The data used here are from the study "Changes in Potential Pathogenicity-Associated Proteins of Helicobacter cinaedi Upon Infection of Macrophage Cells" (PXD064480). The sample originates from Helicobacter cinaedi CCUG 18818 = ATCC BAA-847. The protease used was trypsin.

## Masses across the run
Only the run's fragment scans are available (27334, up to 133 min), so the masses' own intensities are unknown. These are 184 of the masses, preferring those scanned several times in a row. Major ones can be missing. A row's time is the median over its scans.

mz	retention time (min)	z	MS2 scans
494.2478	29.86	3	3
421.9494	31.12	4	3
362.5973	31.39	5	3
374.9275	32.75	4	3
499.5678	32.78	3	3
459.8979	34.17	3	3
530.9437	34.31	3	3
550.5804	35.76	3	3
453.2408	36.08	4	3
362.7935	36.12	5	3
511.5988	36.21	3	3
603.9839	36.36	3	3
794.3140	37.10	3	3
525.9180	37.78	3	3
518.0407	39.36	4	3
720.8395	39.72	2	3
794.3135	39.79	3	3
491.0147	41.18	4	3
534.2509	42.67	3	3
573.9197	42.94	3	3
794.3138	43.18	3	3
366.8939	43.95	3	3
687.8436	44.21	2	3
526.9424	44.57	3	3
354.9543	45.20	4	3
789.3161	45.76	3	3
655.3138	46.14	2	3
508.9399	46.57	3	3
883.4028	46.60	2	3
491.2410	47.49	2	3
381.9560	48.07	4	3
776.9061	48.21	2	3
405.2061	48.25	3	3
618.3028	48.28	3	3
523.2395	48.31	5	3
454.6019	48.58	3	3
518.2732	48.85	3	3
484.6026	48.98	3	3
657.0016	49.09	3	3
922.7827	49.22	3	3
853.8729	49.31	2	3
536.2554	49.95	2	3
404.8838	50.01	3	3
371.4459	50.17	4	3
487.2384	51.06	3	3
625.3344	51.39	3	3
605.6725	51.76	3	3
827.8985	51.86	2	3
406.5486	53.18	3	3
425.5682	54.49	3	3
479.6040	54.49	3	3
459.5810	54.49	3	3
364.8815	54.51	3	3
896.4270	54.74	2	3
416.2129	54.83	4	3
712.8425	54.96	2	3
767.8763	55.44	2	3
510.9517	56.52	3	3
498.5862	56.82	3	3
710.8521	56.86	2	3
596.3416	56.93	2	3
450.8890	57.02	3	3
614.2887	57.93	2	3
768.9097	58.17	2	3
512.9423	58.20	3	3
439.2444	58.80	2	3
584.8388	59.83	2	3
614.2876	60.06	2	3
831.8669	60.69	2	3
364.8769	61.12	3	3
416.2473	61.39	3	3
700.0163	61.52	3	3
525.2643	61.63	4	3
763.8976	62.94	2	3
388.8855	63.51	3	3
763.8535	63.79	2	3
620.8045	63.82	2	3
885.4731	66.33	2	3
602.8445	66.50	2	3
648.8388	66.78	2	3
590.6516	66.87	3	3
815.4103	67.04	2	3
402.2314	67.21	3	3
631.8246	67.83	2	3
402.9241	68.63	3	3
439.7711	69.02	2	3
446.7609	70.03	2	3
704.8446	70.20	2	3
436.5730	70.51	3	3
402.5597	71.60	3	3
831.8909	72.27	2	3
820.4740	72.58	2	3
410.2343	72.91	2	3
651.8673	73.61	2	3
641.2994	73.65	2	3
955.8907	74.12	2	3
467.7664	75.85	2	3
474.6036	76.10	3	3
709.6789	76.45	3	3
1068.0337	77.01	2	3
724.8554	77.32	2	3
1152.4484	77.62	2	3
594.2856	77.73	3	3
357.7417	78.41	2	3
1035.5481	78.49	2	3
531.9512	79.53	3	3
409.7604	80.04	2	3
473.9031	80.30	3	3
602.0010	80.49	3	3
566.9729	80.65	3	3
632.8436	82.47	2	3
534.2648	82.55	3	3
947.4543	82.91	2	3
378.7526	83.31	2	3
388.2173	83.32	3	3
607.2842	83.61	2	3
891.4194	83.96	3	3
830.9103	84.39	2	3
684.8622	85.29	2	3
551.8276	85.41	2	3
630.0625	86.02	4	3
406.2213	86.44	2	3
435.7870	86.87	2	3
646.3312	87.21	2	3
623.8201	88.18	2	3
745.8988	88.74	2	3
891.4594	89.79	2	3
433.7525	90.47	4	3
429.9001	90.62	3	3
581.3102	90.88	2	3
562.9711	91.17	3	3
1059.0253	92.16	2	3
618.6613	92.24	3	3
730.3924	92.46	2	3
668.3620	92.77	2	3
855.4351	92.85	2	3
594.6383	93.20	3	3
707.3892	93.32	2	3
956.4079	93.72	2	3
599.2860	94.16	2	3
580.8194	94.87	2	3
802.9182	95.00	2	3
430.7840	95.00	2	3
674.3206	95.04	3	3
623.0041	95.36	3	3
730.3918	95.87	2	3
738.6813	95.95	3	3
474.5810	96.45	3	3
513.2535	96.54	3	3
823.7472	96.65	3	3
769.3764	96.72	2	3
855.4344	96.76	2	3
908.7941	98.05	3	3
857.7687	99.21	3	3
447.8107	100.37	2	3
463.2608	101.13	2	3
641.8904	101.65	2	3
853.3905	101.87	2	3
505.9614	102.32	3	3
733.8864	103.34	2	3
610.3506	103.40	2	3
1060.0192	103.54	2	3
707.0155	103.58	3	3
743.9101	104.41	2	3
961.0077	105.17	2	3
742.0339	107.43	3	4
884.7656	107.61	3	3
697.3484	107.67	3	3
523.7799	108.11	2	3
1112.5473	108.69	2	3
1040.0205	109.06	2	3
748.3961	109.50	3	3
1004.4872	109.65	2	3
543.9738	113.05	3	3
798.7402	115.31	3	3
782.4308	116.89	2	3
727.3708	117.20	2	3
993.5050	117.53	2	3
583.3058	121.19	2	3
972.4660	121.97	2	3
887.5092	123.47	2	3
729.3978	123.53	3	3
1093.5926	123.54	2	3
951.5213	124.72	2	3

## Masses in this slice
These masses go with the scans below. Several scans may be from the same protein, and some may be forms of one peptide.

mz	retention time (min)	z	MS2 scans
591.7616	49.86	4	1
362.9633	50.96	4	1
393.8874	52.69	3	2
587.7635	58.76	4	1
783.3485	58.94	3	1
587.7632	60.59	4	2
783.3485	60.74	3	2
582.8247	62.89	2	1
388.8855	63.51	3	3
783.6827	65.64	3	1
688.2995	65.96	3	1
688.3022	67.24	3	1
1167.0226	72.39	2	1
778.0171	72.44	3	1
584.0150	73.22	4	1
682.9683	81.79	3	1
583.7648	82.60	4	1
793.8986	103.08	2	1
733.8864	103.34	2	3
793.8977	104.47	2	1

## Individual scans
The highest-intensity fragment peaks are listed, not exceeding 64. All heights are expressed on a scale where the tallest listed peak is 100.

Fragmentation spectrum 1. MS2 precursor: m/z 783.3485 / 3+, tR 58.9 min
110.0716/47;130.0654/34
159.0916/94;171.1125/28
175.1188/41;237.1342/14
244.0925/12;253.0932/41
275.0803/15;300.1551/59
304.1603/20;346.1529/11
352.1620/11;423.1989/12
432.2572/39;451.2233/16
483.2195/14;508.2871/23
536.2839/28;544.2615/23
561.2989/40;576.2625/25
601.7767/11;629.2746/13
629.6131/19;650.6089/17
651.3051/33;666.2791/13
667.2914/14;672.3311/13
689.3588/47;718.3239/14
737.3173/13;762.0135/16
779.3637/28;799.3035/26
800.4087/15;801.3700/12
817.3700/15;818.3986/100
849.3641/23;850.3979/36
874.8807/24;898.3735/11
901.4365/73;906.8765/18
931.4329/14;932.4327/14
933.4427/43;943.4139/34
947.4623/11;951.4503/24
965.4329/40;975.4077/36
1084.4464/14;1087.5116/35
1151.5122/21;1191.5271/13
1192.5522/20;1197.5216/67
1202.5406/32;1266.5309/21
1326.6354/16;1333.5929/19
Annotation: 175.1188: y(1); 304.1603: y(2); 432.2572: y(3); 561.2989: y(4); 689.3588: y(5); 818.3986: y(6); 965.4329: y(7); 483.2195: y(7)++; 1151.5122: y(8); 576.2625: y(8)++; 1266.5309: y(9); 849.3641: y(14)++; 906.8765: y(15)++; 975.4077: y(16)++; 171.1125: b(2); 300.1551: b(3); 536.2839: b(5); 651.3051: b(6); 779.3637: b(8); 850.3979: b(9); 951.4503: b(10); 1197.5216: b(12); 672.3311: y(5)-NH3; 801.3700: y(6)-NH3; 901.4365: y(7)-CH4SO; 451.2233: y(7)-CH4SO++; 1087.5116: y(8)-CH4SO; 544.2615: y(8)-CH4SO++; 1202.5406: y(9)-CH4SO; 817.3700: y(14)-CH4SO++; 874.8807: y(15)-CH4SO++; 898.3735: y(15)-NH3++; 943.4139: y(16)-CH4SO++; 933.4427: b(10)-H2O; 508.2871: a(5); 762.0135: precursor-CH4SO+++; 237.1342: int(VH); 244.0925: int(DGA); 253.0932: int(HD); 352.1620: int(VHD); 423.1989: int(GEVH); 110.0716: immonium H; 159.0916: immonium W
Likeliest peptide: IGEVHDGAATMDWM(ox)EQEKER
Estimated probability: 99%
From: Elongation factor G (fusA, A0AAI8MNR2)

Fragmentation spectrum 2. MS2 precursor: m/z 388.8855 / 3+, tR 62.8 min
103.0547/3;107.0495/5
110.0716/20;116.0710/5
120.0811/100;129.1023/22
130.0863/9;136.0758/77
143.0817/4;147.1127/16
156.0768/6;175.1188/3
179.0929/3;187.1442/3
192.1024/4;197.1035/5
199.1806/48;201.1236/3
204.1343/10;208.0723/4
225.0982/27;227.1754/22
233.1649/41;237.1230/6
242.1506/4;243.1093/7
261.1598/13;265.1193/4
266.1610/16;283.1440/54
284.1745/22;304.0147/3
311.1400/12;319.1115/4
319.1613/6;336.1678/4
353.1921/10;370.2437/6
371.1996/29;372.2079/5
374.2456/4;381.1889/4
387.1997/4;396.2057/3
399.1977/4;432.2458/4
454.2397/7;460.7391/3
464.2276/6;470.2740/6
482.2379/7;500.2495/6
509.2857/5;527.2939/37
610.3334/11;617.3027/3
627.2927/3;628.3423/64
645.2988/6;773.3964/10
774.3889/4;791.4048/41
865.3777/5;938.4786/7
Annotation: 147.1127: y(1); 284.1745: y(2); 371.1996: y(3); 470.2740: y(4); 527.2939: y(5); 628.3423: y(6); 791.4048: y(7); 396.2057: y(7)++; 938.4786: y(8); 227.1754: b(2); 374.2456: b(3); 129.1023: y(1)-H2O; 130.0863: y(1)-NH3; 266.1610: y(2)-H2O; 353.1921: y(3)-H2O; 509.2857: y(5)-H2O; 610.3334: y(6)-H2O; 773.3964: y(7)-H2O; 387.1997: y(7)-H2O++; 460.7391: y(8)-H2O++; 199.1806: a(2); 197.1035: int(SH-CO); 225.0982: int(SH); 233.1649: int(LF-CO); 237.1230: int(YT-CO); 261.1598: int(LF); 265.1193: int(YT); 283.1440: int(FY-CO); 311.1400: int(FY); 381.1889: int(GVSH); 110.0716: immonium H; 120.0811: immonium F; 136.0758: immonium Y
Likeliest peptide: ILFYTGVSHK
Estimated probability: 99%
From: Elongation factor G (fusA, A0AAI8MNR2)

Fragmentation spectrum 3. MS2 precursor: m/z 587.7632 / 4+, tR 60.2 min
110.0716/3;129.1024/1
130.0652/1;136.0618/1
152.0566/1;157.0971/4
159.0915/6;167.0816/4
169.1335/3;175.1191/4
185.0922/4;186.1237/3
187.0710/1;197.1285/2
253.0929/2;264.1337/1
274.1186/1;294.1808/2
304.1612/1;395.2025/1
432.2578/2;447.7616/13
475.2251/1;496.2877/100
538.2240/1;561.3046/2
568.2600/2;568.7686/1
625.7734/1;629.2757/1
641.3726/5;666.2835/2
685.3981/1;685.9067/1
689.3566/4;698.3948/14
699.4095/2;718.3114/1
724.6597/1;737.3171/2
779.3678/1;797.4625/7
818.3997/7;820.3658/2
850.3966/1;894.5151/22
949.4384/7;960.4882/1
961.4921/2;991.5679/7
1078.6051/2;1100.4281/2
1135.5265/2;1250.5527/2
The same neutral mass as scan 1, in a different charge state. A modification may sit on another residue here, which would move the fragments between the two sites. Shared peaks include scan 1's b(8), b(9), y(1), y(2), y(3), y(4), y(5) and y(6).
Annotation: 175.1191: y(1); 304.1612: y(2); 432.2578: y(3); 561.3046: y(4); 689.3566: y(5); 818.3997: y(6); 949.4384: y(7); 475.2251: y(7)++; 1135.5265: y(8); 568.2600: y(8)++; 1250.5527: y(9); 625.7734: y(9)++; 779.3678: b(8); 850.3966: b(9); 110.0716: immonium H; 159.0915: immonium W
Likeliest peptide: IGEVHDGAATM(ox)DWMEQEKER
Estimated probability: 99%
From: Elongation factor G (fusA, A0AAI8MNR2)

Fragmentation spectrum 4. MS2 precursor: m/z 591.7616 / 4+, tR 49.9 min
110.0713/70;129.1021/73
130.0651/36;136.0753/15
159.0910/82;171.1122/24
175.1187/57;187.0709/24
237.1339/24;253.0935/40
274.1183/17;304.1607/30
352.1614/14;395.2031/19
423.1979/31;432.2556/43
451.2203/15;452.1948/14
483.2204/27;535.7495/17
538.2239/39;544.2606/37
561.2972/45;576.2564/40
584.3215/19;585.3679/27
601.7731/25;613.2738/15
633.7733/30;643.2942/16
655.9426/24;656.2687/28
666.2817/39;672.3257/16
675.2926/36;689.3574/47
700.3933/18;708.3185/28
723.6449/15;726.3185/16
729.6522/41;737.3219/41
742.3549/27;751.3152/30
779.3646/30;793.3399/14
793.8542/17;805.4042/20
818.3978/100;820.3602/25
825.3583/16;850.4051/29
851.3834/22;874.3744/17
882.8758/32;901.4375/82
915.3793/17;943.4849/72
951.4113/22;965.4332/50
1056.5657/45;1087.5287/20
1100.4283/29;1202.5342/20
Compared with scan 3, the neutral mass is about 15.99 Da heavier. Recurring here: scan 3's b(8), b(9), y(1), y(2), y(3), y(4), y(5) and y(6). Moved by the same mass, divided by the ion's charge: that scan's y(7) to 965.4332, y(7)++ to 483.2204, y(8)++ to 576.2564, y(9)++ to 633.7733.
Annotation: 175.1187: y(1); 304.1607: y(2); 432.2556: y(3); 561.2972: y(4); 689.3574: y(5); 818.3978: y(6); 965.4332: y(7); 483.2204: y(7)++; 576.2564: y(8)++; 633.7733: y(9)++; 793.3399: y(12)++; 655.9426: y(16)+++; 171.1122: b(2); 779.3646: b(8); 850.4051: b(9); 672.3257: y(5)-NH3; 901.4375: y(7)-CH4SO; 451.2203: y(7)-CH4SO++; 544.2606: y(8)-CH4SO++; 1202.5342: y(9)-CH4SO; 601.7731: y(9)-CH4SO++; 352.1614: int(VHD); 423.1979: int(GEVH); 110.0713: immonium H; 159.0910: immonium W
Likeliest peptide: IGEVHDGAATM(ox)DWM(ox)EQEKER
Estimated probability: 99%
From: Elongation factor G (fusA, A0AAI8MNR2)

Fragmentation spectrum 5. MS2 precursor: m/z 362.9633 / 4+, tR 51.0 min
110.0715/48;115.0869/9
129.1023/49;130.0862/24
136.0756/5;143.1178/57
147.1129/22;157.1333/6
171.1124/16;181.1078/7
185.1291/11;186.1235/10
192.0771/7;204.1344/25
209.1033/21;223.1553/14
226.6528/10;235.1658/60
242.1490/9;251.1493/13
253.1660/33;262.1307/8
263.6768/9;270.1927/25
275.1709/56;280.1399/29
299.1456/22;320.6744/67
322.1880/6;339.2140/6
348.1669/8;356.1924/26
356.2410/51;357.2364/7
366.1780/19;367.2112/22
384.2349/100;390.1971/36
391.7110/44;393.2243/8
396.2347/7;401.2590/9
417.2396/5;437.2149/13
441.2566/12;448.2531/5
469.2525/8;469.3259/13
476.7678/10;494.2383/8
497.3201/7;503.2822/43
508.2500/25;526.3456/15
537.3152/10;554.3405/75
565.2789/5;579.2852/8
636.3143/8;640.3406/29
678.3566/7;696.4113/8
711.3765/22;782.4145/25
Annotation: 147.1129: y(1); 204.1344: y(2); 275.1709: y(3); 390.1971: y(4); 503.2822: y(5); 640.3406: y(6); 320.6744: y(6)++; 711.3765: y(7); 356.1924: y(7)++; 782.4145: y(8); 391.7110: y(8)++; 448.2531: y(9)++; 476.7678: y(10)++; 270.1927: b(2); 384.2349: b(3); 497.3201: b(4); 554.3405: b(5); 129.1023: y(1)-H2O; 130.0862: y(1)-NH3; 186.1235: y(2)-H2O; 253.1660: b(2)-NH3; 367.2112: b(3)-NH3; 537.3152: b(5)-NH3; 356.2410: a(3); 469.3259: a(4); 526.3456: a(5); 143.1178: int(IG-CO); 157.1333: int(IA-CO); 171.1124: int(IG); 181.1078: int(AH-CO); 185.1291: int(IA); 209.1033: int(AH); 223.1553: int(HI-CO); 242.1490: int(GIA); 251.1493: int(HI); 280.1399: int(AAH); 322.1880: int(AHI); 366.1780: int(HID); 393.2243: int(IAAH); 437.2149: int(AHID); 441.2566: int(RNIG); 110.0715: immonium H
Likeliest peptide: IRNIGIAAHIDAGK
Estimated probability: 99%
From: Elongation factor G (fusA, A0AAI8MNR2)

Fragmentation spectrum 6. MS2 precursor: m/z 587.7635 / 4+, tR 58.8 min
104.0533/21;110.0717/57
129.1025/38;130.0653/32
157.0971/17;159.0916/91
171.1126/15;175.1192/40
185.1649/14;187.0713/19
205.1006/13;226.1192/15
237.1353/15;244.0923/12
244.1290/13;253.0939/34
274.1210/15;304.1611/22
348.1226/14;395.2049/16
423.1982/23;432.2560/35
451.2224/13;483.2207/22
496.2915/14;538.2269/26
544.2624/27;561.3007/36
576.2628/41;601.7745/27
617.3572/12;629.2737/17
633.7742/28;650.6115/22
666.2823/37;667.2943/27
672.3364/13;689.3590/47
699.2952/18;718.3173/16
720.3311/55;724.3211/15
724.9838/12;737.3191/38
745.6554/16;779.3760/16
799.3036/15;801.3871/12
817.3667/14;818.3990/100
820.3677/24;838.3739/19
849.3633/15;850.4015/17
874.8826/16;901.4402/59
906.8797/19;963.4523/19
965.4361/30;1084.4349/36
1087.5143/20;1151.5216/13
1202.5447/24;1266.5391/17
The same precursor as scan 3. A modification may sit on another residue here, which would move the fragments between the two sites. Shared peaks include that scan's b(8), b(9), y(1), y(2), y(3), y(4), y(5) and y(6).
Annotation: 175.1192: y(1); 304.1611: y(2); 432.2560: y(3); 561.3007: y(4); 689.3590: y(5); 818.3990: y(6); 965.4361: y(7); 483.2207: y(7)++; 1151.5216: y(8); 576.2628: y(8)++; 1266.5391: y(9); 633.7742: y(9)++; 699.2952: y(10)++; 849.3633: y(14)++; 906.8797: y(15)++; 650.6115: y(16)+++; 745.6554: y(19)+++; 171.1126: b(2); 779.3760: b(8); 850.4015: b(9); 672.3364: y(5)-NH3; 901.4402: y(7)-CH4SO; 451.2224: y(7)-CH4SO++; 1087.5143: y(8)-CH4SO; 544.2624: y(8)-CH4SO++; 1202.5447: y(9)-CH4SO; 601.7745: y(9)-CH4SO++; 667.2943: y(10)-CH4SO++; 817.3667: y(14)-CH4SO++; 874.8826: y(15)-CH4SO++; 187.0713: int(GE); 226.1192: int(AAT-H2O); 237.1353: int(VH); 244.0923: int(DGA); 244.1290: int(AAT); 253.0939: int(HD); 348.1226: int(TMD); 423.1982: int(GEVH); 104.0533: immonium M; 110.0717: immonium H; 159.0916: immonium W
Likeliest peptide: IGEVHDGAATMDWM(ox)EQEKER
Estimated probability: 99%
From: Elongation factor G (fusA, A0AAI8MNR2)

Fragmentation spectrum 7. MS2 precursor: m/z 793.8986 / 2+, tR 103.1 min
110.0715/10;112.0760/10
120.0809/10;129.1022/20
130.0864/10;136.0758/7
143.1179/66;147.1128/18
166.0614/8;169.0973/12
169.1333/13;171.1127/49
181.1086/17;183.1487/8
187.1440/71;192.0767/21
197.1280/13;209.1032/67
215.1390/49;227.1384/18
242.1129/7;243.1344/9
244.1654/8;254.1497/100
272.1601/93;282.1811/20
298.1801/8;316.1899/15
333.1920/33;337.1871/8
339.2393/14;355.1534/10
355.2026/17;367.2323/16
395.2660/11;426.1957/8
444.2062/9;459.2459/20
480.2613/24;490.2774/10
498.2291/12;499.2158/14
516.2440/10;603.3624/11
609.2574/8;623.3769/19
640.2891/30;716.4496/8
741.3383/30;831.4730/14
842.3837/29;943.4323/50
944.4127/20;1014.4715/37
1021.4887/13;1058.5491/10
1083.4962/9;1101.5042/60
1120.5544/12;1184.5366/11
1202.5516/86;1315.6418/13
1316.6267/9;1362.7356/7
Annotation: 147.1128: y(1); 333.1920: y(2); 480.2613: y(3); 640.2891: y(4); 741.3383: y(5); 842.3837: y(6); 943.4323: y(7); 1014.4715: y(8); 1101.5042: y(9); 1202.5516: y(10); 1315.6418: y(11); 171.1127: b(2); 272.1601: b(3); 129.1022: y(1)-H2O; 130.0864: y(1)-NH3; 1083.4962: y(9)-H2O; 1184.5366: y(10)-H2O; 254.1497: b(3)-H2O; 367.2323: b(4)-H2O; 143.1179: a(2); 244.1654: a(3); 187.1440: int(IT-CO); 197.1280: int(IT-H2O); 215.1390: int(IT); 120.0809: immonium F
Likeliest peptide: GITITSATTTC(cam)FWK
Estimated probability: 99%
From: Elongation factor G (fusA, A0AAI8MNR2)

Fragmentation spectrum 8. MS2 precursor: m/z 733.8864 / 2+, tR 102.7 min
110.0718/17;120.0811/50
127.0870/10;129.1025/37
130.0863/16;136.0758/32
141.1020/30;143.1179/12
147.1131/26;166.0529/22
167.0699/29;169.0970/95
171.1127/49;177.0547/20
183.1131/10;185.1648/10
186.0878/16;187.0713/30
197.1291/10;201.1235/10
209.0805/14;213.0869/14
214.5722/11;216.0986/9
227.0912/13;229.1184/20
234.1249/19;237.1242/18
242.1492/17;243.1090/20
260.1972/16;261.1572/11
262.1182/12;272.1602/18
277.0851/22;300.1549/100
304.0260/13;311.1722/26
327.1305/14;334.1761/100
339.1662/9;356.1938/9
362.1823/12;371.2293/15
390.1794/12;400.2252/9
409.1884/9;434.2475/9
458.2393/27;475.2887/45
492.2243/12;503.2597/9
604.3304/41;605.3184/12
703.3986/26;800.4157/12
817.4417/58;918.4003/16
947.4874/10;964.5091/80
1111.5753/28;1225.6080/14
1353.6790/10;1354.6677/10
Annotation: 147.1131: y(1); 260.1972: y(2); 475.2887: y(4); 604.3304: y(5); 703.3986: y(6); 817.4417: y(7); 964.5091: y(8); 1111.5753: y(9); 1225.6080: y(10); 1353.6790: y(12); 171.1127: b(2); 242.1492: b(3); 356.1938: b(4); 503.2597: b(5); 129.1025: y(1)-H2O; 130.0863: y(1)-NH3; 371.2293: y(3)-NH3; 800.4157: y(7)-NH3; 400.2252: y(7)-H2O++; 947.4874: y(8)-NH3; 339.1662: b(4)-NH3; 143.1179: a(2); 243.1090: int(GAN); 390.1794: int(GANF); 409.1884: int(NFF); 120.0811: immonium F
Likeliest peptide: IGANFFNVESQIK
Estimated probability: 99%
From: Elongation factor G (fusA, A0AAI8MNR2)

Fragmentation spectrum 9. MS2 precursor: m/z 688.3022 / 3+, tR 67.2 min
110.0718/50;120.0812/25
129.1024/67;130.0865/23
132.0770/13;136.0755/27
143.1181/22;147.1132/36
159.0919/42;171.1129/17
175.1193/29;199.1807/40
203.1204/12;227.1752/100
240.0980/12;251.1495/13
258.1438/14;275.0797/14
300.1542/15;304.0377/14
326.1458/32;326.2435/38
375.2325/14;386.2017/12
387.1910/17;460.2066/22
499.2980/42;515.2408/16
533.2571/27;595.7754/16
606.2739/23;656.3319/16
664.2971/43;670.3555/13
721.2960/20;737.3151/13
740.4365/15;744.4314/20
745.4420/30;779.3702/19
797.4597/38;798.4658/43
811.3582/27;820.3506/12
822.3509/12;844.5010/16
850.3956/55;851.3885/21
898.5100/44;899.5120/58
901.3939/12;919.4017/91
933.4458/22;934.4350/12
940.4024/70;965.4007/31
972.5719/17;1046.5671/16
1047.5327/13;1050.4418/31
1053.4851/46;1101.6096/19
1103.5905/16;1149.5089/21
Compared with scan 1, the neutral mass is about 285.14 Da lighter. Shared peaks include that scan's b(2), b(3), b(8) and b(9). Moved by the same mass: that scan's y(3) to 147.1132 (y(1) here), y(6) to 533.2571 (y(4) here).
Annotation: 147.1132: y(1); 533.2571: y(4); 664.2971: y(5); 965.4007: y(7); 171.1129: b(2); 300.1542: b(3); 779.3702: b(8); 850.3956: b(9); 129.1024: y(1)-H2O; 130.0865: y(1)-NH3; 258.1438: y(2)-H2O; 386.2017: y(3)-H2O; 387.1910: y(3)-NH3; 515.2408: y(4)-H2O; 933.4458: b(10)-H2O; 143.1181: a(2); 110.0718: immonium H; 159.0919: immonium W
Likeliest peptide: IGEVHDGAATM(ox)DWMEQEK
Estimated probability: 90%
From: Elongation factor G (fusA, A0AAI8MNR2)
Probably mixed in: GAGSGFTGGALPVQR (2+, m/z 687.86): 175.1193: y(1); 499.2980: y(4); 740.4365: y(7); 797.4597: y(8); 898.5100: y(9)

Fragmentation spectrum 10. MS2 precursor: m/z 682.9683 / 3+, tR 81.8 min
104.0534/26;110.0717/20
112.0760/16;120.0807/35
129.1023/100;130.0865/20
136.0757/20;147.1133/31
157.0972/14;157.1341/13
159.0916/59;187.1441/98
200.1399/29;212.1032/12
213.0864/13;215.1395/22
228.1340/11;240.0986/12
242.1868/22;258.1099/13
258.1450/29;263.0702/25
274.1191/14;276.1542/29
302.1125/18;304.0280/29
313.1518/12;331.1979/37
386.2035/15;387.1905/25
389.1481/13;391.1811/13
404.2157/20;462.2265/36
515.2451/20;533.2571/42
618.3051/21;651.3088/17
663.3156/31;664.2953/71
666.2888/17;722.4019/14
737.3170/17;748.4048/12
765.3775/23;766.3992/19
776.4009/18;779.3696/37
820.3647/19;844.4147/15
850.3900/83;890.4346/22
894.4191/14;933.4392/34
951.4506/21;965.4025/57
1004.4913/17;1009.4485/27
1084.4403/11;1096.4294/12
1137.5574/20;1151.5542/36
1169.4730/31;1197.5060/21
Relative to scan 9, this peptide measures about 16.00 Da lighter. Recurring here: that scan's b(8), b(9), y(1), y(4), y(5) and y(7).
Annotation: 147.1133: y(1); 276.1542: y(2); 404.2157: y(3); 533.2571: y(4); 664.2953: y(5); 965.4025: y(7); 1096.4294: y(8); 651.3088: b(6); 779.3696: b(8); 850.3900: b(9); 951.4506: b(10); 1197.5060: b(12); 129.1023: y(1)-H2O; 130.0865: y(1)-NH3; 258.1450: y(2)-H2O; 386.2035: y(3)-H2O; 387.1905: y(3)-NH3; 515.2451: y(4)-H2O; 933.4392: b(10)-H2O; 240.0986: int(EQ-H2O); 258.1099: int(EQ); 274.1191: int(DW-CO); 302.1125: int(DW); 389.1481: int(MEQ); 104.0534: immonium M; 110.0717: immonium H; 159.0916: immonium W
Likeliest peptide: IGEVHDGAATMDWMEQEK
Estimated probability: 99%
From: Elongation factor G (fusA, A0AAI8MNR2)

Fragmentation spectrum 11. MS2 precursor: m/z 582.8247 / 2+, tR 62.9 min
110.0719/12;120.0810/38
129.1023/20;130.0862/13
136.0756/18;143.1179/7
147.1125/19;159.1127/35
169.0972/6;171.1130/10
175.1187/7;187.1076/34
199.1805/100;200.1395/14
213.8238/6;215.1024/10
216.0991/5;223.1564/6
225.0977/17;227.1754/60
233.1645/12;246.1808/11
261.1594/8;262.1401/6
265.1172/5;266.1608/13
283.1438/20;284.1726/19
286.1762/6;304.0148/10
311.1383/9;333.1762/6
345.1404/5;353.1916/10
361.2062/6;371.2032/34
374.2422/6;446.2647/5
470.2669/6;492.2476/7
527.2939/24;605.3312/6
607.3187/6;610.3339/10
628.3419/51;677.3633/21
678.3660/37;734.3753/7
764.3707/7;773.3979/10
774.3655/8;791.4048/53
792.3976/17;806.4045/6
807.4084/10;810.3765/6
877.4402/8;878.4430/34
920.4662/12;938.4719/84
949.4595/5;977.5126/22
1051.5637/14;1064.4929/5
The same neutral mass as scan 2, at another charge and at about the same time. Shared peaks include that scan's y(1), y(2), y(3), y(4), y(5), y(6), y(7) and y(8).
Annotation: 147.1125: y(1); 284.1726: y(2); 371.2032: y(3); 470.2669: y(4); 527.2939: y(5); 628.3419: y(6); 791.4048: y(7); 938.4719: y(8); 1051.5637: y(9); 227.1754: b(2); 374.2422: b(3); 129.1023: y(1)-H2O; 130.0862: y(1)-NH3; 266.1608: y(2)-H2O; 353.1916: y(3)-H2O; 610.3339: y(6)-H2O; 773.3979: y(7)-H2O; 920.4662: y(8)-H2O; 677.3633: b(6)-H2O; 199.1805: a(2); 159.1127: int(VS-CO); 169.0972: int(VS-H2O); 187.1076: int(VS); 225.0977: int(SH); 233.1645: int(LF-CO); 261.1594: int(LF); 265.1172: int(YT); 283.1438: int(FY-CO); 311.1383: int(FY); 110.0719: immonium H; 120.0810: immonium F; 136.0756: immonium Y
Likeliest peptide: ILFYTGVSHK
Estimated probability: 99%
From: Elongation factor G (fusA, A0AAI8MNR2)

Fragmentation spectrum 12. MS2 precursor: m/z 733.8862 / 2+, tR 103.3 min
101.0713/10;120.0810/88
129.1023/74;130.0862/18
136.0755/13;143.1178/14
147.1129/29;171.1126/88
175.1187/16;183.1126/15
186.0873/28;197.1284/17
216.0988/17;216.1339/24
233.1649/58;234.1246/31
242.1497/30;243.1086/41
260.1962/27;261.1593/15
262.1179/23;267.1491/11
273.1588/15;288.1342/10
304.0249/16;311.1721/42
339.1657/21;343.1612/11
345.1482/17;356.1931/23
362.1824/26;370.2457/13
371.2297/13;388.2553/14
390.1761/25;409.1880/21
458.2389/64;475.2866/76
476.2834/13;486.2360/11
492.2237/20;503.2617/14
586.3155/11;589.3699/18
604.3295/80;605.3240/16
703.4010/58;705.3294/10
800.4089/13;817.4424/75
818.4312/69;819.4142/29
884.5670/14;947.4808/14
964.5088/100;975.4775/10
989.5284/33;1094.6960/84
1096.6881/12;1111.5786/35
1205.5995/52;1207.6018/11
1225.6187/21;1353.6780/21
The same precursor as scan 8. Shared peaks include that scan's y(4), y(5), y(6), y(7), y(8), y(9), y(10) and y(12).
Annotation: 147.1129: y(1); 260.1962: y(2); 388.2553: y(3); 475.2866: y(4); 604.3295: y(5); 703.4010: y(6); 817.4424: y(7); 964.5088: y(8); 1111.5786: y(9); 1225.6187: y(10); 1353.6780: y(12); 171.1126: b(2); 242.1497: b(3); 356.1931: b(4); 503.2617: b(5); 129.1023: y(1)-H2O; 130.0862: y(1)-NH3; 370.2457: y(3)-H2O; 371.2297: y(3)-NH3; 586.3155: y(5)-H2O; 800.4089: y(7)-NH3; 947.4808: y(8)-NH3; 1207.6018: y(10)-H2O; 339.1657: b(4)-NH3; 486.2360: b(5)-NH3; 143.1178: a(2); 186.0873: int(AN); 216.0988: int(SQ); 234.1246: int(NF-CO); 243.1086: int(GAN); 262.1179: int(NF); 343.1612: int(NVE); 390.1761: int(GANF); 409.1880: int(NFF); 101.0713: immonium Q; 120.0810: immonium F
Likeliest peptide: IGANFFNVESQIK
Estimated probability: 99%
From: Elongation factor G (fusA, A0AAI8MNR2)

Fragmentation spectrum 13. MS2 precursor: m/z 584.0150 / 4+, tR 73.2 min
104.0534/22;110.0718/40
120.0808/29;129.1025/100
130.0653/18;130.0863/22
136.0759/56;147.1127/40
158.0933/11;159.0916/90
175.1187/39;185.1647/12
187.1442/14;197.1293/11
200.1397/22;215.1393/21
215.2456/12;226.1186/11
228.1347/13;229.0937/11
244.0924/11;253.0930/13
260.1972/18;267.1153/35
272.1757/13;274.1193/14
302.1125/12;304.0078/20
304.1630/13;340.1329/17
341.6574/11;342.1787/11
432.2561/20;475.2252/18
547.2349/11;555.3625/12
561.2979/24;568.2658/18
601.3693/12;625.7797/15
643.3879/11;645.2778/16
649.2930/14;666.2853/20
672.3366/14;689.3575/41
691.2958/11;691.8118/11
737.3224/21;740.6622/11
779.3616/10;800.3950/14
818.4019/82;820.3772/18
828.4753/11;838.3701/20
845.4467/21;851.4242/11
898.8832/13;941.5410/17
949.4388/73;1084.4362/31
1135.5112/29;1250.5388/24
Annotation: 175.1187: y(1); 304.1630: y(2); 432.2561: y(3); 561.2979: y(4); 689.3575: y(5); 818.4019: y(6); 949.4388: y(7); 475.2252: y(7)++; 1135.5112: y(8); 568.2658: y(8)++; 1250.5388: y(9); 625.7797: y(9)++; 691.2958: y(10)++; 898.8832: y(15)++; 645.2778: y(16)+++; 779.3616: b(8); 158.0933: y(1)-NH3; 672.3366: y(5)-NH3; 800.3950: y(6)-H2O; 244.0924: int(DGA); 253.0930: int(HD); 274.1193: int(DW-CO); 302.1125: int(DW); 104.0534: immonium M; 110.0718: immonium H; 159.0916: immonium W
Likeliest peptide: IGEVHDGAATMDWMEQEKER with an M+1 precursor
Estimated probability: 99%
From: Elongation factor G (fusA, A0AAI8MNR2)

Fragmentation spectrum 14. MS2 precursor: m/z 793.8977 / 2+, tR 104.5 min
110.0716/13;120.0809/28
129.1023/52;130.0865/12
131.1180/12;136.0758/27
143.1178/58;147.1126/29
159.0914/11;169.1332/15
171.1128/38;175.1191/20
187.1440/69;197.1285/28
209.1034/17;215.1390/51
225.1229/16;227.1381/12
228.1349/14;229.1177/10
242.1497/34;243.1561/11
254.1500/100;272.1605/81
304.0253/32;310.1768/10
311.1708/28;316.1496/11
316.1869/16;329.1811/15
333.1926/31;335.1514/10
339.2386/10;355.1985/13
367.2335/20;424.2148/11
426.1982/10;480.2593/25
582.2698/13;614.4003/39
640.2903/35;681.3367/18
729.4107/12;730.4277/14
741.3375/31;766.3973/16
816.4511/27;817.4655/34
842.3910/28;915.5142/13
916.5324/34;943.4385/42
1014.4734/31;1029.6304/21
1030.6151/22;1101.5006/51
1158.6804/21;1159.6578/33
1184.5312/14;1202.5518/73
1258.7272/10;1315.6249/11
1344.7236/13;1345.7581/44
Same precursor as scan 7. Shared peaks include that scan's y(4), y(5), y(6), y(7), y(8), y(9), y(10) and y(11).
Annotation: 147.1126: y(1); 333.1926: y(2); 480.2593: y(3); 640.2903: y(4); 741.3375: y(5); 842.3910: y(6); 943.4385: y(7); 1014.4734: y(8); 1101.5006: y(9); 1202.5518: y(10); 1315.6249: y(11); 171.1128: b(2); 272.1605: b(3); 129.1023: y(1)-H2O; 130.0865: y(1)-NH3; 1184.5312: y(10)-H2O; 254.1500: b(3)-H2O; 367.2335: b(4)-H2O; 143.1178: a(2); 187.1440: int(IT-CO); 197.1285: int(IT-H2O); 215.1390: int(IT); 316.1869: int(TIT); 120.0809: immonium F; 159.0914: immonium W
Likeliest peptide: GITITSATTTC(cam)FWK
Estimated probability: 99%
From: Elongation factor G (fusA, A0AAI8MNR2)

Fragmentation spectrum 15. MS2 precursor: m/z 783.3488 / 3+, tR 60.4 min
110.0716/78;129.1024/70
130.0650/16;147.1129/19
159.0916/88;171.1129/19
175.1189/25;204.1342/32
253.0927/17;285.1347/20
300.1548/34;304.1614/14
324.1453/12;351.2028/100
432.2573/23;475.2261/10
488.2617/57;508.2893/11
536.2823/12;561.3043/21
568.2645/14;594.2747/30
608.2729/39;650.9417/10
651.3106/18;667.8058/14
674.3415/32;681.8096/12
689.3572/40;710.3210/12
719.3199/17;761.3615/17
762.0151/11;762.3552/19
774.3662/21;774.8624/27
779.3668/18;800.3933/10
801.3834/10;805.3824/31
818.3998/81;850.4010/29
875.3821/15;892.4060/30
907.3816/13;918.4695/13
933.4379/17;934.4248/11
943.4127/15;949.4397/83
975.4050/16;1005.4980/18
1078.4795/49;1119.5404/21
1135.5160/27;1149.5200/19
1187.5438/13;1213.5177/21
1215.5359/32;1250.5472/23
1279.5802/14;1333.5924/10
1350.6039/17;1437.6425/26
The same neutral mass as scan 6, in a different charge state, but 2 min later. A modification may sit on another residue here, which would move the fragments between the two sites. Shared peaks include scan 6's b(8), b(9), y(1), y(2), y(3), y(4), y(5) and y(6).
Annotation: 175.1189: y(1); 304.1614: y(2); 432.2573: y(3); 561.3043: y(4); 689.3572: y(5); 818.3998: y(6); 949.4397: y(7); 475.2261: y(7)++; 1135.5160: y(8); 568.2645: y(8)++; 1250.5472: y(9); 975.4050: y(16)++; 171.1129: b(2); 300.1548: b(3); 536.2823: b(5); 651.3106: b(6); 779.3668: b(8); 850.4010: b(9); 1213.5177: b(12); 800.3933: y(6)-H2O; 1333.5924: y(10)-CH4SO; 943.4127: y(16)-CH4SO++; 761.3615: b(8)-H2O; 933.4379: b(10)-H2O; 1149.5200: b(12)-CH4SO; 508.2893: a(5); 762.0151: precursor-CH4SO+++; 253.0927: int(HD); 110.0716: immonium H; 159.0916: immonium W; 762.3552: precursor-CH4SO+++ isotope
Likeliest peptide: IGEVHDGAATM(ox)DWMEQEKER
Estimated probability: 99%
From: Elongation factor G (fusA, A0AAI8MNR2)

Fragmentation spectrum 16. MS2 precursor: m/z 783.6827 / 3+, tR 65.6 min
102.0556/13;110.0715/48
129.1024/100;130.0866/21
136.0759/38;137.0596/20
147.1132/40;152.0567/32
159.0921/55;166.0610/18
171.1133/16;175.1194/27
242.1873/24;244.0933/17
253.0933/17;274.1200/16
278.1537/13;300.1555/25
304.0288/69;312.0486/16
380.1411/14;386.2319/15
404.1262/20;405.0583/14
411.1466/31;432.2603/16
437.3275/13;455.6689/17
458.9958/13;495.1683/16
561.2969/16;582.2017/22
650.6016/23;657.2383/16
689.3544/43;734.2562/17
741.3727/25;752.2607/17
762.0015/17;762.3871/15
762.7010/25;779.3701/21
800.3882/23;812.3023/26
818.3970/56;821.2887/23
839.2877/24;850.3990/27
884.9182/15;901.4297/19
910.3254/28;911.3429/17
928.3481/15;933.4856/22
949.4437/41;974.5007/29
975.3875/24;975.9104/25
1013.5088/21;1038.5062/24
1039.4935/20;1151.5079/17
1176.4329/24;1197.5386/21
Annotation: 175.1194: y(1); 432.2603: y(3); 561.2969: y(4); 689.3544: y(5); 818.3970: y(6); 949.4437: y(7); 171.1133: b(2); 300.1555: b(3); 779.3701: b(8); 850.3990: b(9); 800.3882: y(6)-H2O; 244.0933: int(DGA); 102.0556: immonium E; 110.0715: immonium H; 159.0921: immonium W
Likeliest peptide: IGEVHDGAATM(ox)DWMEQEKER with an M+1 precursor
Estimated probability: 80%
Other contenders: IGEVHDGAATMDW(ox)MEQEKER with an M+1 precursor (prob. 10%); IGEVHDGAATMDWM(ox)EQEKER with an M+1 precursor (prob. 10%)
These differ only in where the modification sits.
From: Elongation factor G (fusA, A0AAI8MNR2)

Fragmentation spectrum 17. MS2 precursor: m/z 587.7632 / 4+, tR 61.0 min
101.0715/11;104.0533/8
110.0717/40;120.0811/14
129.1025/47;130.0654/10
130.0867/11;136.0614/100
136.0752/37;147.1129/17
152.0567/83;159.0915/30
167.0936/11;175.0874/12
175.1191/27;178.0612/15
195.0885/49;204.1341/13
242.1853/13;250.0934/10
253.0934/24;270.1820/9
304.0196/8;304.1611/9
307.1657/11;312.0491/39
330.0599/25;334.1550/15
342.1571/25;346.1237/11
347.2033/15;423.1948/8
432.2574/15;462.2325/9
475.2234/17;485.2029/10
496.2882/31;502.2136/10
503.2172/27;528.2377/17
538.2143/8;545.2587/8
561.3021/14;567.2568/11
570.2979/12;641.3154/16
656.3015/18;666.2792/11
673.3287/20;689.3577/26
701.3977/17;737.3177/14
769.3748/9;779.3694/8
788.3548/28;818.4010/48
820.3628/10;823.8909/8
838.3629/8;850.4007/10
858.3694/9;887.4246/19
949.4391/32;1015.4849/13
The same precursor as scan 3. Shared peaks include that scan's y(1), y(2), y(3), y(4), y(5), y(6), y(7) and y(7)++.
Annotation: 175.1191: y(1); 304.1611: y(2); 432.2574: y(3); 561.3021: y(4); 689.3577: y(5); 818.4010: y(6); 949.4391: y(7); 475.2234: y(7)++; 779.3694: b(8); 850.4007: b(9); 101.0715: immonium Q; 104.0533: immonium M; 110.0717: immonium H; 159.0915: immonium W
Likeliest peptide: IGEVHDGAATM(ox)DWMEQEKER
Estimated probability: 90%
From: Elongation factor G (fusA, A0AAI8MNR2)

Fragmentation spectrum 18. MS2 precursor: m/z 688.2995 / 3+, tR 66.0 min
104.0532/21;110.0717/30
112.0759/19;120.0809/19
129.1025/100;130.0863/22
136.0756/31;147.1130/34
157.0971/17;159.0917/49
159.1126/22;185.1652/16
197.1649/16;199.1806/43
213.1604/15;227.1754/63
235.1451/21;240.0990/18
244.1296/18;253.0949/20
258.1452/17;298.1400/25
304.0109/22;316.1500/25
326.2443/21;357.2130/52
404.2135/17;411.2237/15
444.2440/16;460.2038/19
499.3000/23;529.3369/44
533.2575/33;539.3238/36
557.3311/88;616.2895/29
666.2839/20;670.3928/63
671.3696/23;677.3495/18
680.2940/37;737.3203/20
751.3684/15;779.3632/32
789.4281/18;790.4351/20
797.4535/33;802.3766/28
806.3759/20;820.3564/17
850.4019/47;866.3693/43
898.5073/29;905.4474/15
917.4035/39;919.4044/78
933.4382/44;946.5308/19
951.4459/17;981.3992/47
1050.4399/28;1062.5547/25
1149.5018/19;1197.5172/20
The same precursor as scan 9. A modification may sit on another residue here, which would move the fragments between the two sites. The peaks in common include scan 9's b(8), b(9), y(1) and y(4).
Annotation: 147.1130: y(1); 404.2135: y(3); 533.2575: y(4); 680.2940: y(5); 866.3693: y(6); 981.3992: y(7); 779.3632: b(8); 850.4019: b(9); 951.4459: b(10); 1197.5172: b(12); 129.1025: y(1)-H2O; 130.0863: y(1)-NH3; 258.1452: y(2)-H2O; 616.2895: y(5)-CH4SO; 802.3766: y(6)-CH4SO; 917.4035: y(7)-CH4SO; 933.4382: b(10)-H2O; 751.3684: a(8); 244.1296: int(AAT); 104.0532: immonium M; 110.0717: immonium H; 159.0917: immonium W
Likeliest peptide: IGEVHDGAATMDWM(ox)EQEK
Estimated probability: 99%
From: Elongation factor G (fusA, A0AAI8MNR2)

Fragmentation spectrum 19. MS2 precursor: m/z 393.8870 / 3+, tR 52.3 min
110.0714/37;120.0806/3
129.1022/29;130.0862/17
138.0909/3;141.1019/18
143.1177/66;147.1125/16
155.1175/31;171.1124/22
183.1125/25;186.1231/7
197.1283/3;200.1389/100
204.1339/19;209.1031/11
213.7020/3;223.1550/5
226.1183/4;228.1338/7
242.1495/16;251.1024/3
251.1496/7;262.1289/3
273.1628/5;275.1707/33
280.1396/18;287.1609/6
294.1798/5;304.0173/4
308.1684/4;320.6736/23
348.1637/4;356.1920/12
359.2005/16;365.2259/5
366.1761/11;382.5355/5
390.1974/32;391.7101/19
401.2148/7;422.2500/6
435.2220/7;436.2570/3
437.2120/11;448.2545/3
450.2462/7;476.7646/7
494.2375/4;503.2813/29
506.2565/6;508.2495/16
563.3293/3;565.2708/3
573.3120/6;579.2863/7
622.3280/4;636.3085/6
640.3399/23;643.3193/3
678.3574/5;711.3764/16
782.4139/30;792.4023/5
Relative to scan 5, the neutral mass is about 269.18 Da lighter. Shared peaks include that scan's y(6), y(6)++, y(7), y(7)++, y(8), y(8)++, y(9)++ and y(10)++. Moved by the same mass: scan 5's b(4) to 228.1338 (b(2) here).
Annotation: 147.1125: y(1); 204.1339: y(2); 275.1707: y(3); 138.0909: y(3)++; 390.1974: y(4); 503.2813: y(5); 640.3399: y(6); 320.6736: y(6)++; 711.3764: y(7); 356.1920: y(7)++; 782.4139: y(8); 391.7101: y(8)++; 448.2545: y(9)++; 476.7646: y(10)++; 228.1338: b(2); 129.1022: y(1)-H2O; 130.0862: y(1)-NH3; 186.1231: y(2)-H2O; 622.3280: y(6)-H2O; 200.1389: a(2); 143.1177: int(IG-CO); 171.1124: int(IG); 209.1031: int(AH); 223.1550: int(HI-CO); 242.1495: int(GIA); 251.1496: int(HI); 280.1396: int(AAH); 366.1761: int(HID); 437.2120: int(AHID); 110.0714: immonium H
Likeliest peptide: NIGIAAHIDAGK
Estimated probability: 99%
From: Elongation factor G (fusA, A0AAI8MNR2)

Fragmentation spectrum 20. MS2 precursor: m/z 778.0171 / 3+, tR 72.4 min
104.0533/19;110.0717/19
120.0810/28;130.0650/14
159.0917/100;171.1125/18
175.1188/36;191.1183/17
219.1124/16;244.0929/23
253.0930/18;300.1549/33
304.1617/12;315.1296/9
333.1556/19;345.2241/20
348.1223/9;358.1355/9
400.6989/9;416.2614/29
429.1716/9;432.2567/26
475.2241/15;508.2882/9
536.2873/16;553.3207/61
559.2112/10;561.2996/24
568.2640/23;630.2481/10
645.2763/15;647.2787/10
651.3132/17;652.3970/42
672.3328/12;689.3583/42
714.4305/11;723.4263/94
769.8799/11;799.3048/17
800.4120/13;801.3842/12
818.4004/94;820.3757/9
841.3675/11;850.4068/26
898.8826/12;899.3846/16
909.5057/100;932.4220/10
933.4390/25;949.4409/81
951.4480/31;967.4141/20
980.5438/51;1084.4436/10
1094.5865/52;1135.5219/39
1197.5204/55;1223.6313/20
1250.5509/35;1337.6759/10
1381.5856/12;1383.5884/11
Compared with scan 1, the neutral mass is about 15.99 Da lighter. Recurring here: that scan's b(10), b(12), y(1), y(2), y(3), y(4), y(5) and y(6). Moved by the same mass, divided by the ion's charge: that scan's y(7) to 949.4409, y(7)++ to 475.2241, y(8) to 1135.5219, y(8)++ to 568.2640, y(9) to 1250.5509.
Annotation: 175.1188: y(1); 304.1617: y(2); 432.2567: y(3); 561.2996: y(4); 689.3583: y(5); 818.4004: y(6); 949.4409: y(7); 475.2241: y(7)++; 1135.5219: y(8); 568.2640: y(8)++; 1250.5509: y(9); 1381.5856: y(10); 841.3675: y(14)++; 898.8826: y(15)++; 967.4141: y(16)++; 171.1125: b(2); 300.1549: b(3); 536.2873: b(5); 651.3132: b(6); 850.4068: b(9); 951.4480: b(10); 1197.5204: b(12); 1383.5884: b(13); 672.3328: y(5)-NH3; 400.6989: y(6)-H2O++; 932.4220: y(7)-NH3; 933.4390: b(10)-H2O; 508.2882: a(5); 244.0929: int(DGA); 253.0930: int(HD); 315.1296: int(DGAA); 348.1223: int(TMD); 104.0533: immonium M; 110.0717: immonium H; 159.0917: immonium W; 899.3846: y(15)++ isotope
Likeliest peptide: IGEVHDGAATMDWMEQEKER
Estimated probability: 99%
From: Elongation factor G (fusA, A0AAI8MNR2)
Probably mixed in: FANENAWAVHAGLR (2+, m/z 778.39): 219.1124: b(2); 333.1556: b(3); 345.2241: y(3); 416.2614: y(4); 553.3207: y(5); 647.2787: b(6); 723.4263: y(7); 909.5057: y(8); 980.5438: y(9); 1094.5865: y(10); 1223.6313: y(11); 1337.6759: y(12)

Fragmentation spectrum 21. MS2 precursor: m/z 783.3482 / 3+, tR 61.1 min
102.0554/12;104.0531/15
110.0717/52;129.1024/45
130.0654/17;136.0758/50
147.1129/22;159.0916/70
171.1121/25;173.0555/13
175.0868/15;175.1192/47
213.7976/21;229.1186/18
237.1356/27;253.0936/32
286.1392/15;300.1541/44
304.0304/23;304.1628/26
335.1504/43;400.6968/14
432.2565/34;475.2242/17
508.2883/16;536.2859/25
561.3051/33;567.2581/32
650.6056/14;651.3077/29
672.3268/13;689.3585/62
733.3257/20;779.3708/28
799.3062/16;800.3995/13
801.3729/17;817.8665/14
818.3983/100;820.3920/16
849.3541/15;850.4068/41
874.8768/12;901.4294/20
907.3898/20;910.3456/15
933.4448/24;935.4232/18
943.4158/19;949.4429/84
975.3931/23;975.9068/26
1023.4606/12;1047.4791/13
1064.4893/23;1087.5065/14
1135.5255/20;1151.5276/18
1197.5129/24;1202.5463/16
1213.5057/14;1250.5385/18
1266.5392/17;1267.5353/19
The same precursor as scan 1, but 2 min later. A modification may sit on another residue here, which would move the fragments between the two sites. The peaks in common include scan 1's y(1), y(2), y(3), y(4), y(5), y(6), y(14)++ and y(16)++.
Annotation: 175.1192: y(1); 304.1628: y(2); 432.2565: y(3); 561.3051: y(4); 689.3585: y(5); 818.3983: y(6); 949.4429: y(7); 475.2242: y(7)++; 1135.5255: y(8); 1250.5385: y(9); 849.3541: y(14)++; 975.3931: y(16)++; 171.1121: b(2); 300.1541: b(3); 536.2859: b(5); 651.3077: b(6); 779.3708: b(8); 850.4068: b(9); 1213.5057: b(12); 672.3268: y(5)-NH3; 800.3995: y(6)-H2O; 801.3729: y(6)-NH3; 400.6968: y(6)-H2O++; 943.4158: y(16)-CH4SO++; 933.4448: b(10)-H2O; 508.2883: a(5); 173.0555: int(DG); 229.1186: int(EV); 237.1356: int(VH); 253.0936: int(HD); 286.1392: int(GEV); 102.0554: immonium E; 104.0531: immonium M; 110.0717: immonium H; 159.0916: immonium W
Likeliest peptide: IGEVHDGAATM(ox)DWMEQEKER
Estimated probability: 98%
From: Elongation factor G (fusA, A0AAI8MNR2)

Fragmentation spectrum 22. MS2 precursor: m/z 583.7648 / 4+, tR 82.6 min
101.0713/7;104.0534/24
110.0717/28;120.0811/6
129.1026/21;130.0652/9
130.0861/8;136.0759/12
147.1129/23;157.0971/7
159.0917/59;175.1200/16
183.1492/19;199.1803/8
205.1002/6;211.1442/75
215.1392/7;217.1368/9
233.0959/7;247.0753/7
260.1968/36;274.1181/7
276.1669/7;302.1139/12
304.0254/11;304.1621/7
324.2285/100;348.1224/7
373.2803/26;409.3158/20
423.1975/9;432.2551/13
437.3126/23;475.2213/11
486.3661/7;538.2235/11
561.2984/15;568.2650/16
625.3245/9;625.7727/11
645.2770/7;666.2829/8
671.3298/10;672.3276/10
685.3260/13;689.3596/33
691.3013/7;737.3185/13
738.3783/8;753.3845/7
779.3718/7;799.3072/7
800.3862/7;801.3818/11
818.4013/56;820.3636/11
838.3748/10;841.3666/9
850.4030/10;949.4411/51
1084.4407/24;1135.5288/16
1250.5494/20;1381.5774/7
The same neutral mass as scan 20, at another charge, but 10 min later. The peaks in common include that scan's y(6), y(7), y(7)++, y(8), y(8)++, y(9), y(10) and y(14)++.
Annotation: 175.1200: y(1); 304.1621: y(2); 432.2551: y(3); 561.2984: y(4); 689.3596: y(5); 818.4013: y(6); 949.4411: y(7); 475.2213: y(7)++; 1135.5288: y(8); 568.2650: y(8)++; 1250.5494: y(9); 625.7727: y(9)++; 1381.5774: y(10); 691.3013: y(10)++; 841.3666: y(14)++; 645.2770: y(16)+++; 779.3718: b(8); 850.4030: b(9); 672.3276: y(5)-NH3; 800.3862: y(6)-H2O; 801.3818: y(6)-NH3; 205.1002: int(TM-CO); 233.0959: int(TM); 247.0753: int(MD); 274.1181: int(DW-CO); 302.1139: int(DW); 348.1224: int(TMD); 423.1975: int(GEVH); 101.0713: immonium Q; 104.0534: immonium M; 110.0717: immonium H; 159.0917: immonium W
Likeliest peptide: IGEVHDGAATMDWMEQEKER
Estimated probability: 99%
From: Elongation factor G (fusA, A0AAI8MNR2)

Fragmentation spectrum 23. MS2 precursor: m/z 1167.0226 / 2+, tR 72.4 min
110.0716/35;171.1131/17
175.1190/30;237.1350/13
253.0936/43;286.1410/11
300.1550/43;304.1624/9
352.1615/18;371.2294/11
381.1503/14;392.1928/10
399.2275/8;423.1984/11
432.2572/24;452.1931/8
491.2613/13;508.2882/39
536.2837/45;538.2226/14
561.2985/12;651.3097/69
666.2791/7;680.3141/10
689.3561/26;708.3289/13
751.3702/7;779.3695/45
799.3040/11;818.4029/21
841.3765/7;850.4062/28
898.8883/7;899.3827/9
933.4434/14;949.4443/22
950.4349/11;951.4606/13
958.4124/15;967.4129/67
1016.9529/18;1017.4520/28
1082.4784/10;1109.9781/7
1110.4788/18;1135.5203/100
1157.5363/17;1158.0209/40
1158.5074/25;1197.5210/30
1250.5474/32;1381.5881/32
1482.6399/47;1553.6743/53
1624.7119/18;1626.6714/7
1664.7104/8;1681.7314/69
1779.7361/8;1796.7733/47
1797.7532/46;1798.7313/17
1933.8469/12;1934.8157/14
Annotation: 175.1190: y(1); 304.1624: y(2); 432.2572: y(3); 561.2985: y(4); 689.3561: y(5); 818.4029: y(6); 949.4443: y(7); 1135.5203: y(8); 1250.5474: y(9); 1381.5881: y(10); 1482.6399: y(11); 1553.6743: y(12); 1624.7119: y(13); 1681.7314: y(14); 841.3765: y(14)++; 1796.7733: y(15); 898.8883: y(15)++; 967.4129: y(16)++; 1016.9529: y(17)++; 1109.9781: y(19)++; 171.1131: b(2); 300.1550: b(3); 399.2275: b(4); 536.2837: b(5); 651.3097: b(6); 708.3289: b(7); 779.3695: b(8); 850.4062: b(9); 951.4606: b(10); 1197.5210: b(12); 1664.7104: y(14)-NH3; 1779.7361: y(15)-NH3; 958.4124: y(16)-H2O++; 933.4434: b(10)-H2O; 371.2294: a(4); 508.2882: a(5); 751.3702: a(8); 237.1350: int(VH); 253.0936: int(HD); 286.1410: int(GEV); 352.1615: int(VHD); 381.1503: int(HDGA); 423.1984: int(GEVH); 110.0716: immonium H; 899.3827: y(15)++ isotope; 1017.4520: y(17)++ isotope; 1110.4788: y(19)++ isotope
Likeliest peptide: IGEVHDGAATMDWMEQEKER with an M+1 precursor
Estimated probability: 99%
From: Elongation factor G (fusA, A0AAI8MNR2)

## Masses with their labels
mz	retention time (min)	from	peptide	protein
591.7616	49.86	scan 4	IGEVHDGAATM(ox)DWM(ox)EQEKER	fusA
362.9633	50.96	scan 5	IRNIGIAAHIDAGK	fusA
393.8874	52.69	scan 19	NIGIAAHIDAGK	fusA
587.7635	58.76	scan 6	IGEVHDGAATMDWM(ox)EQEKER	fusA
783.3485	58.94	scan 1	IGEVHDGAATMDWM(ox)EQEKER	fusA
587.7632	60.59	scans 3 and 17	IGEVHDGAATM(ox)DWMEQEKER	fusA
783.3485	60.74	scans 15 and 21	IGEVHDGAATM(ox)DWMEQEKER	fusA
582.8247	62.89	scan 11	ILFYTGVSHK	fusA
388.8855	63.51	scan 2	ILFYTGVSHK	fusA
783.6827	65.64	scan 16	IGEVHDGAATM(ox)DWMEQEKER with an M+1 precursor (site uncertain)	fusA
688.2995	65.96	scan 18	IGEVHDGAATMDWM(ox)EQEK	fusA
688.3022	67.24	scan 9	IGEVHDGAATM(ox)DWMEQEK	fusA
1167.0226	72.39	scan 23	IGEVHDGAATMDWMEQEKER with an M+1 precursor	fusA
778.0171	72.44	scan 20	IGEVHDGAATMDWMEQEKER	fusA
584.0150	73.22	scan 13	IGEVHDGAATMDWMEQEKER with an M+1 precursor	fusA
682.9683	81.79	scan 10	IGEVHDGAATMDWMEQEK	fusA
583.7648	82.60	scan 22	IGEVHDGAATMDWMEQEKER	fusA
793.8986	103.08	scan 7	GITITSATTTC(cam)FWK	fusA
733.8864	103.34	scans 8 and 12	IGANFFNVESQIK	fusA
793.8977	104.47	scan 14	GITITSATTTC(cam)FWK	fusA

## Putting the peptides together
- Scans 1, 2, 3, 4, 5, 6, 7, 8, 9, 10, 11, 12, 13, 14, 15, 16, 17, 18, 19, 20, 21, 22 and 23: 7 peptides of Elongation factor G (fusA, A0AAI8MNR2). These scans cover residues 10-23, 30-73 and 140-152 of its 692 residues.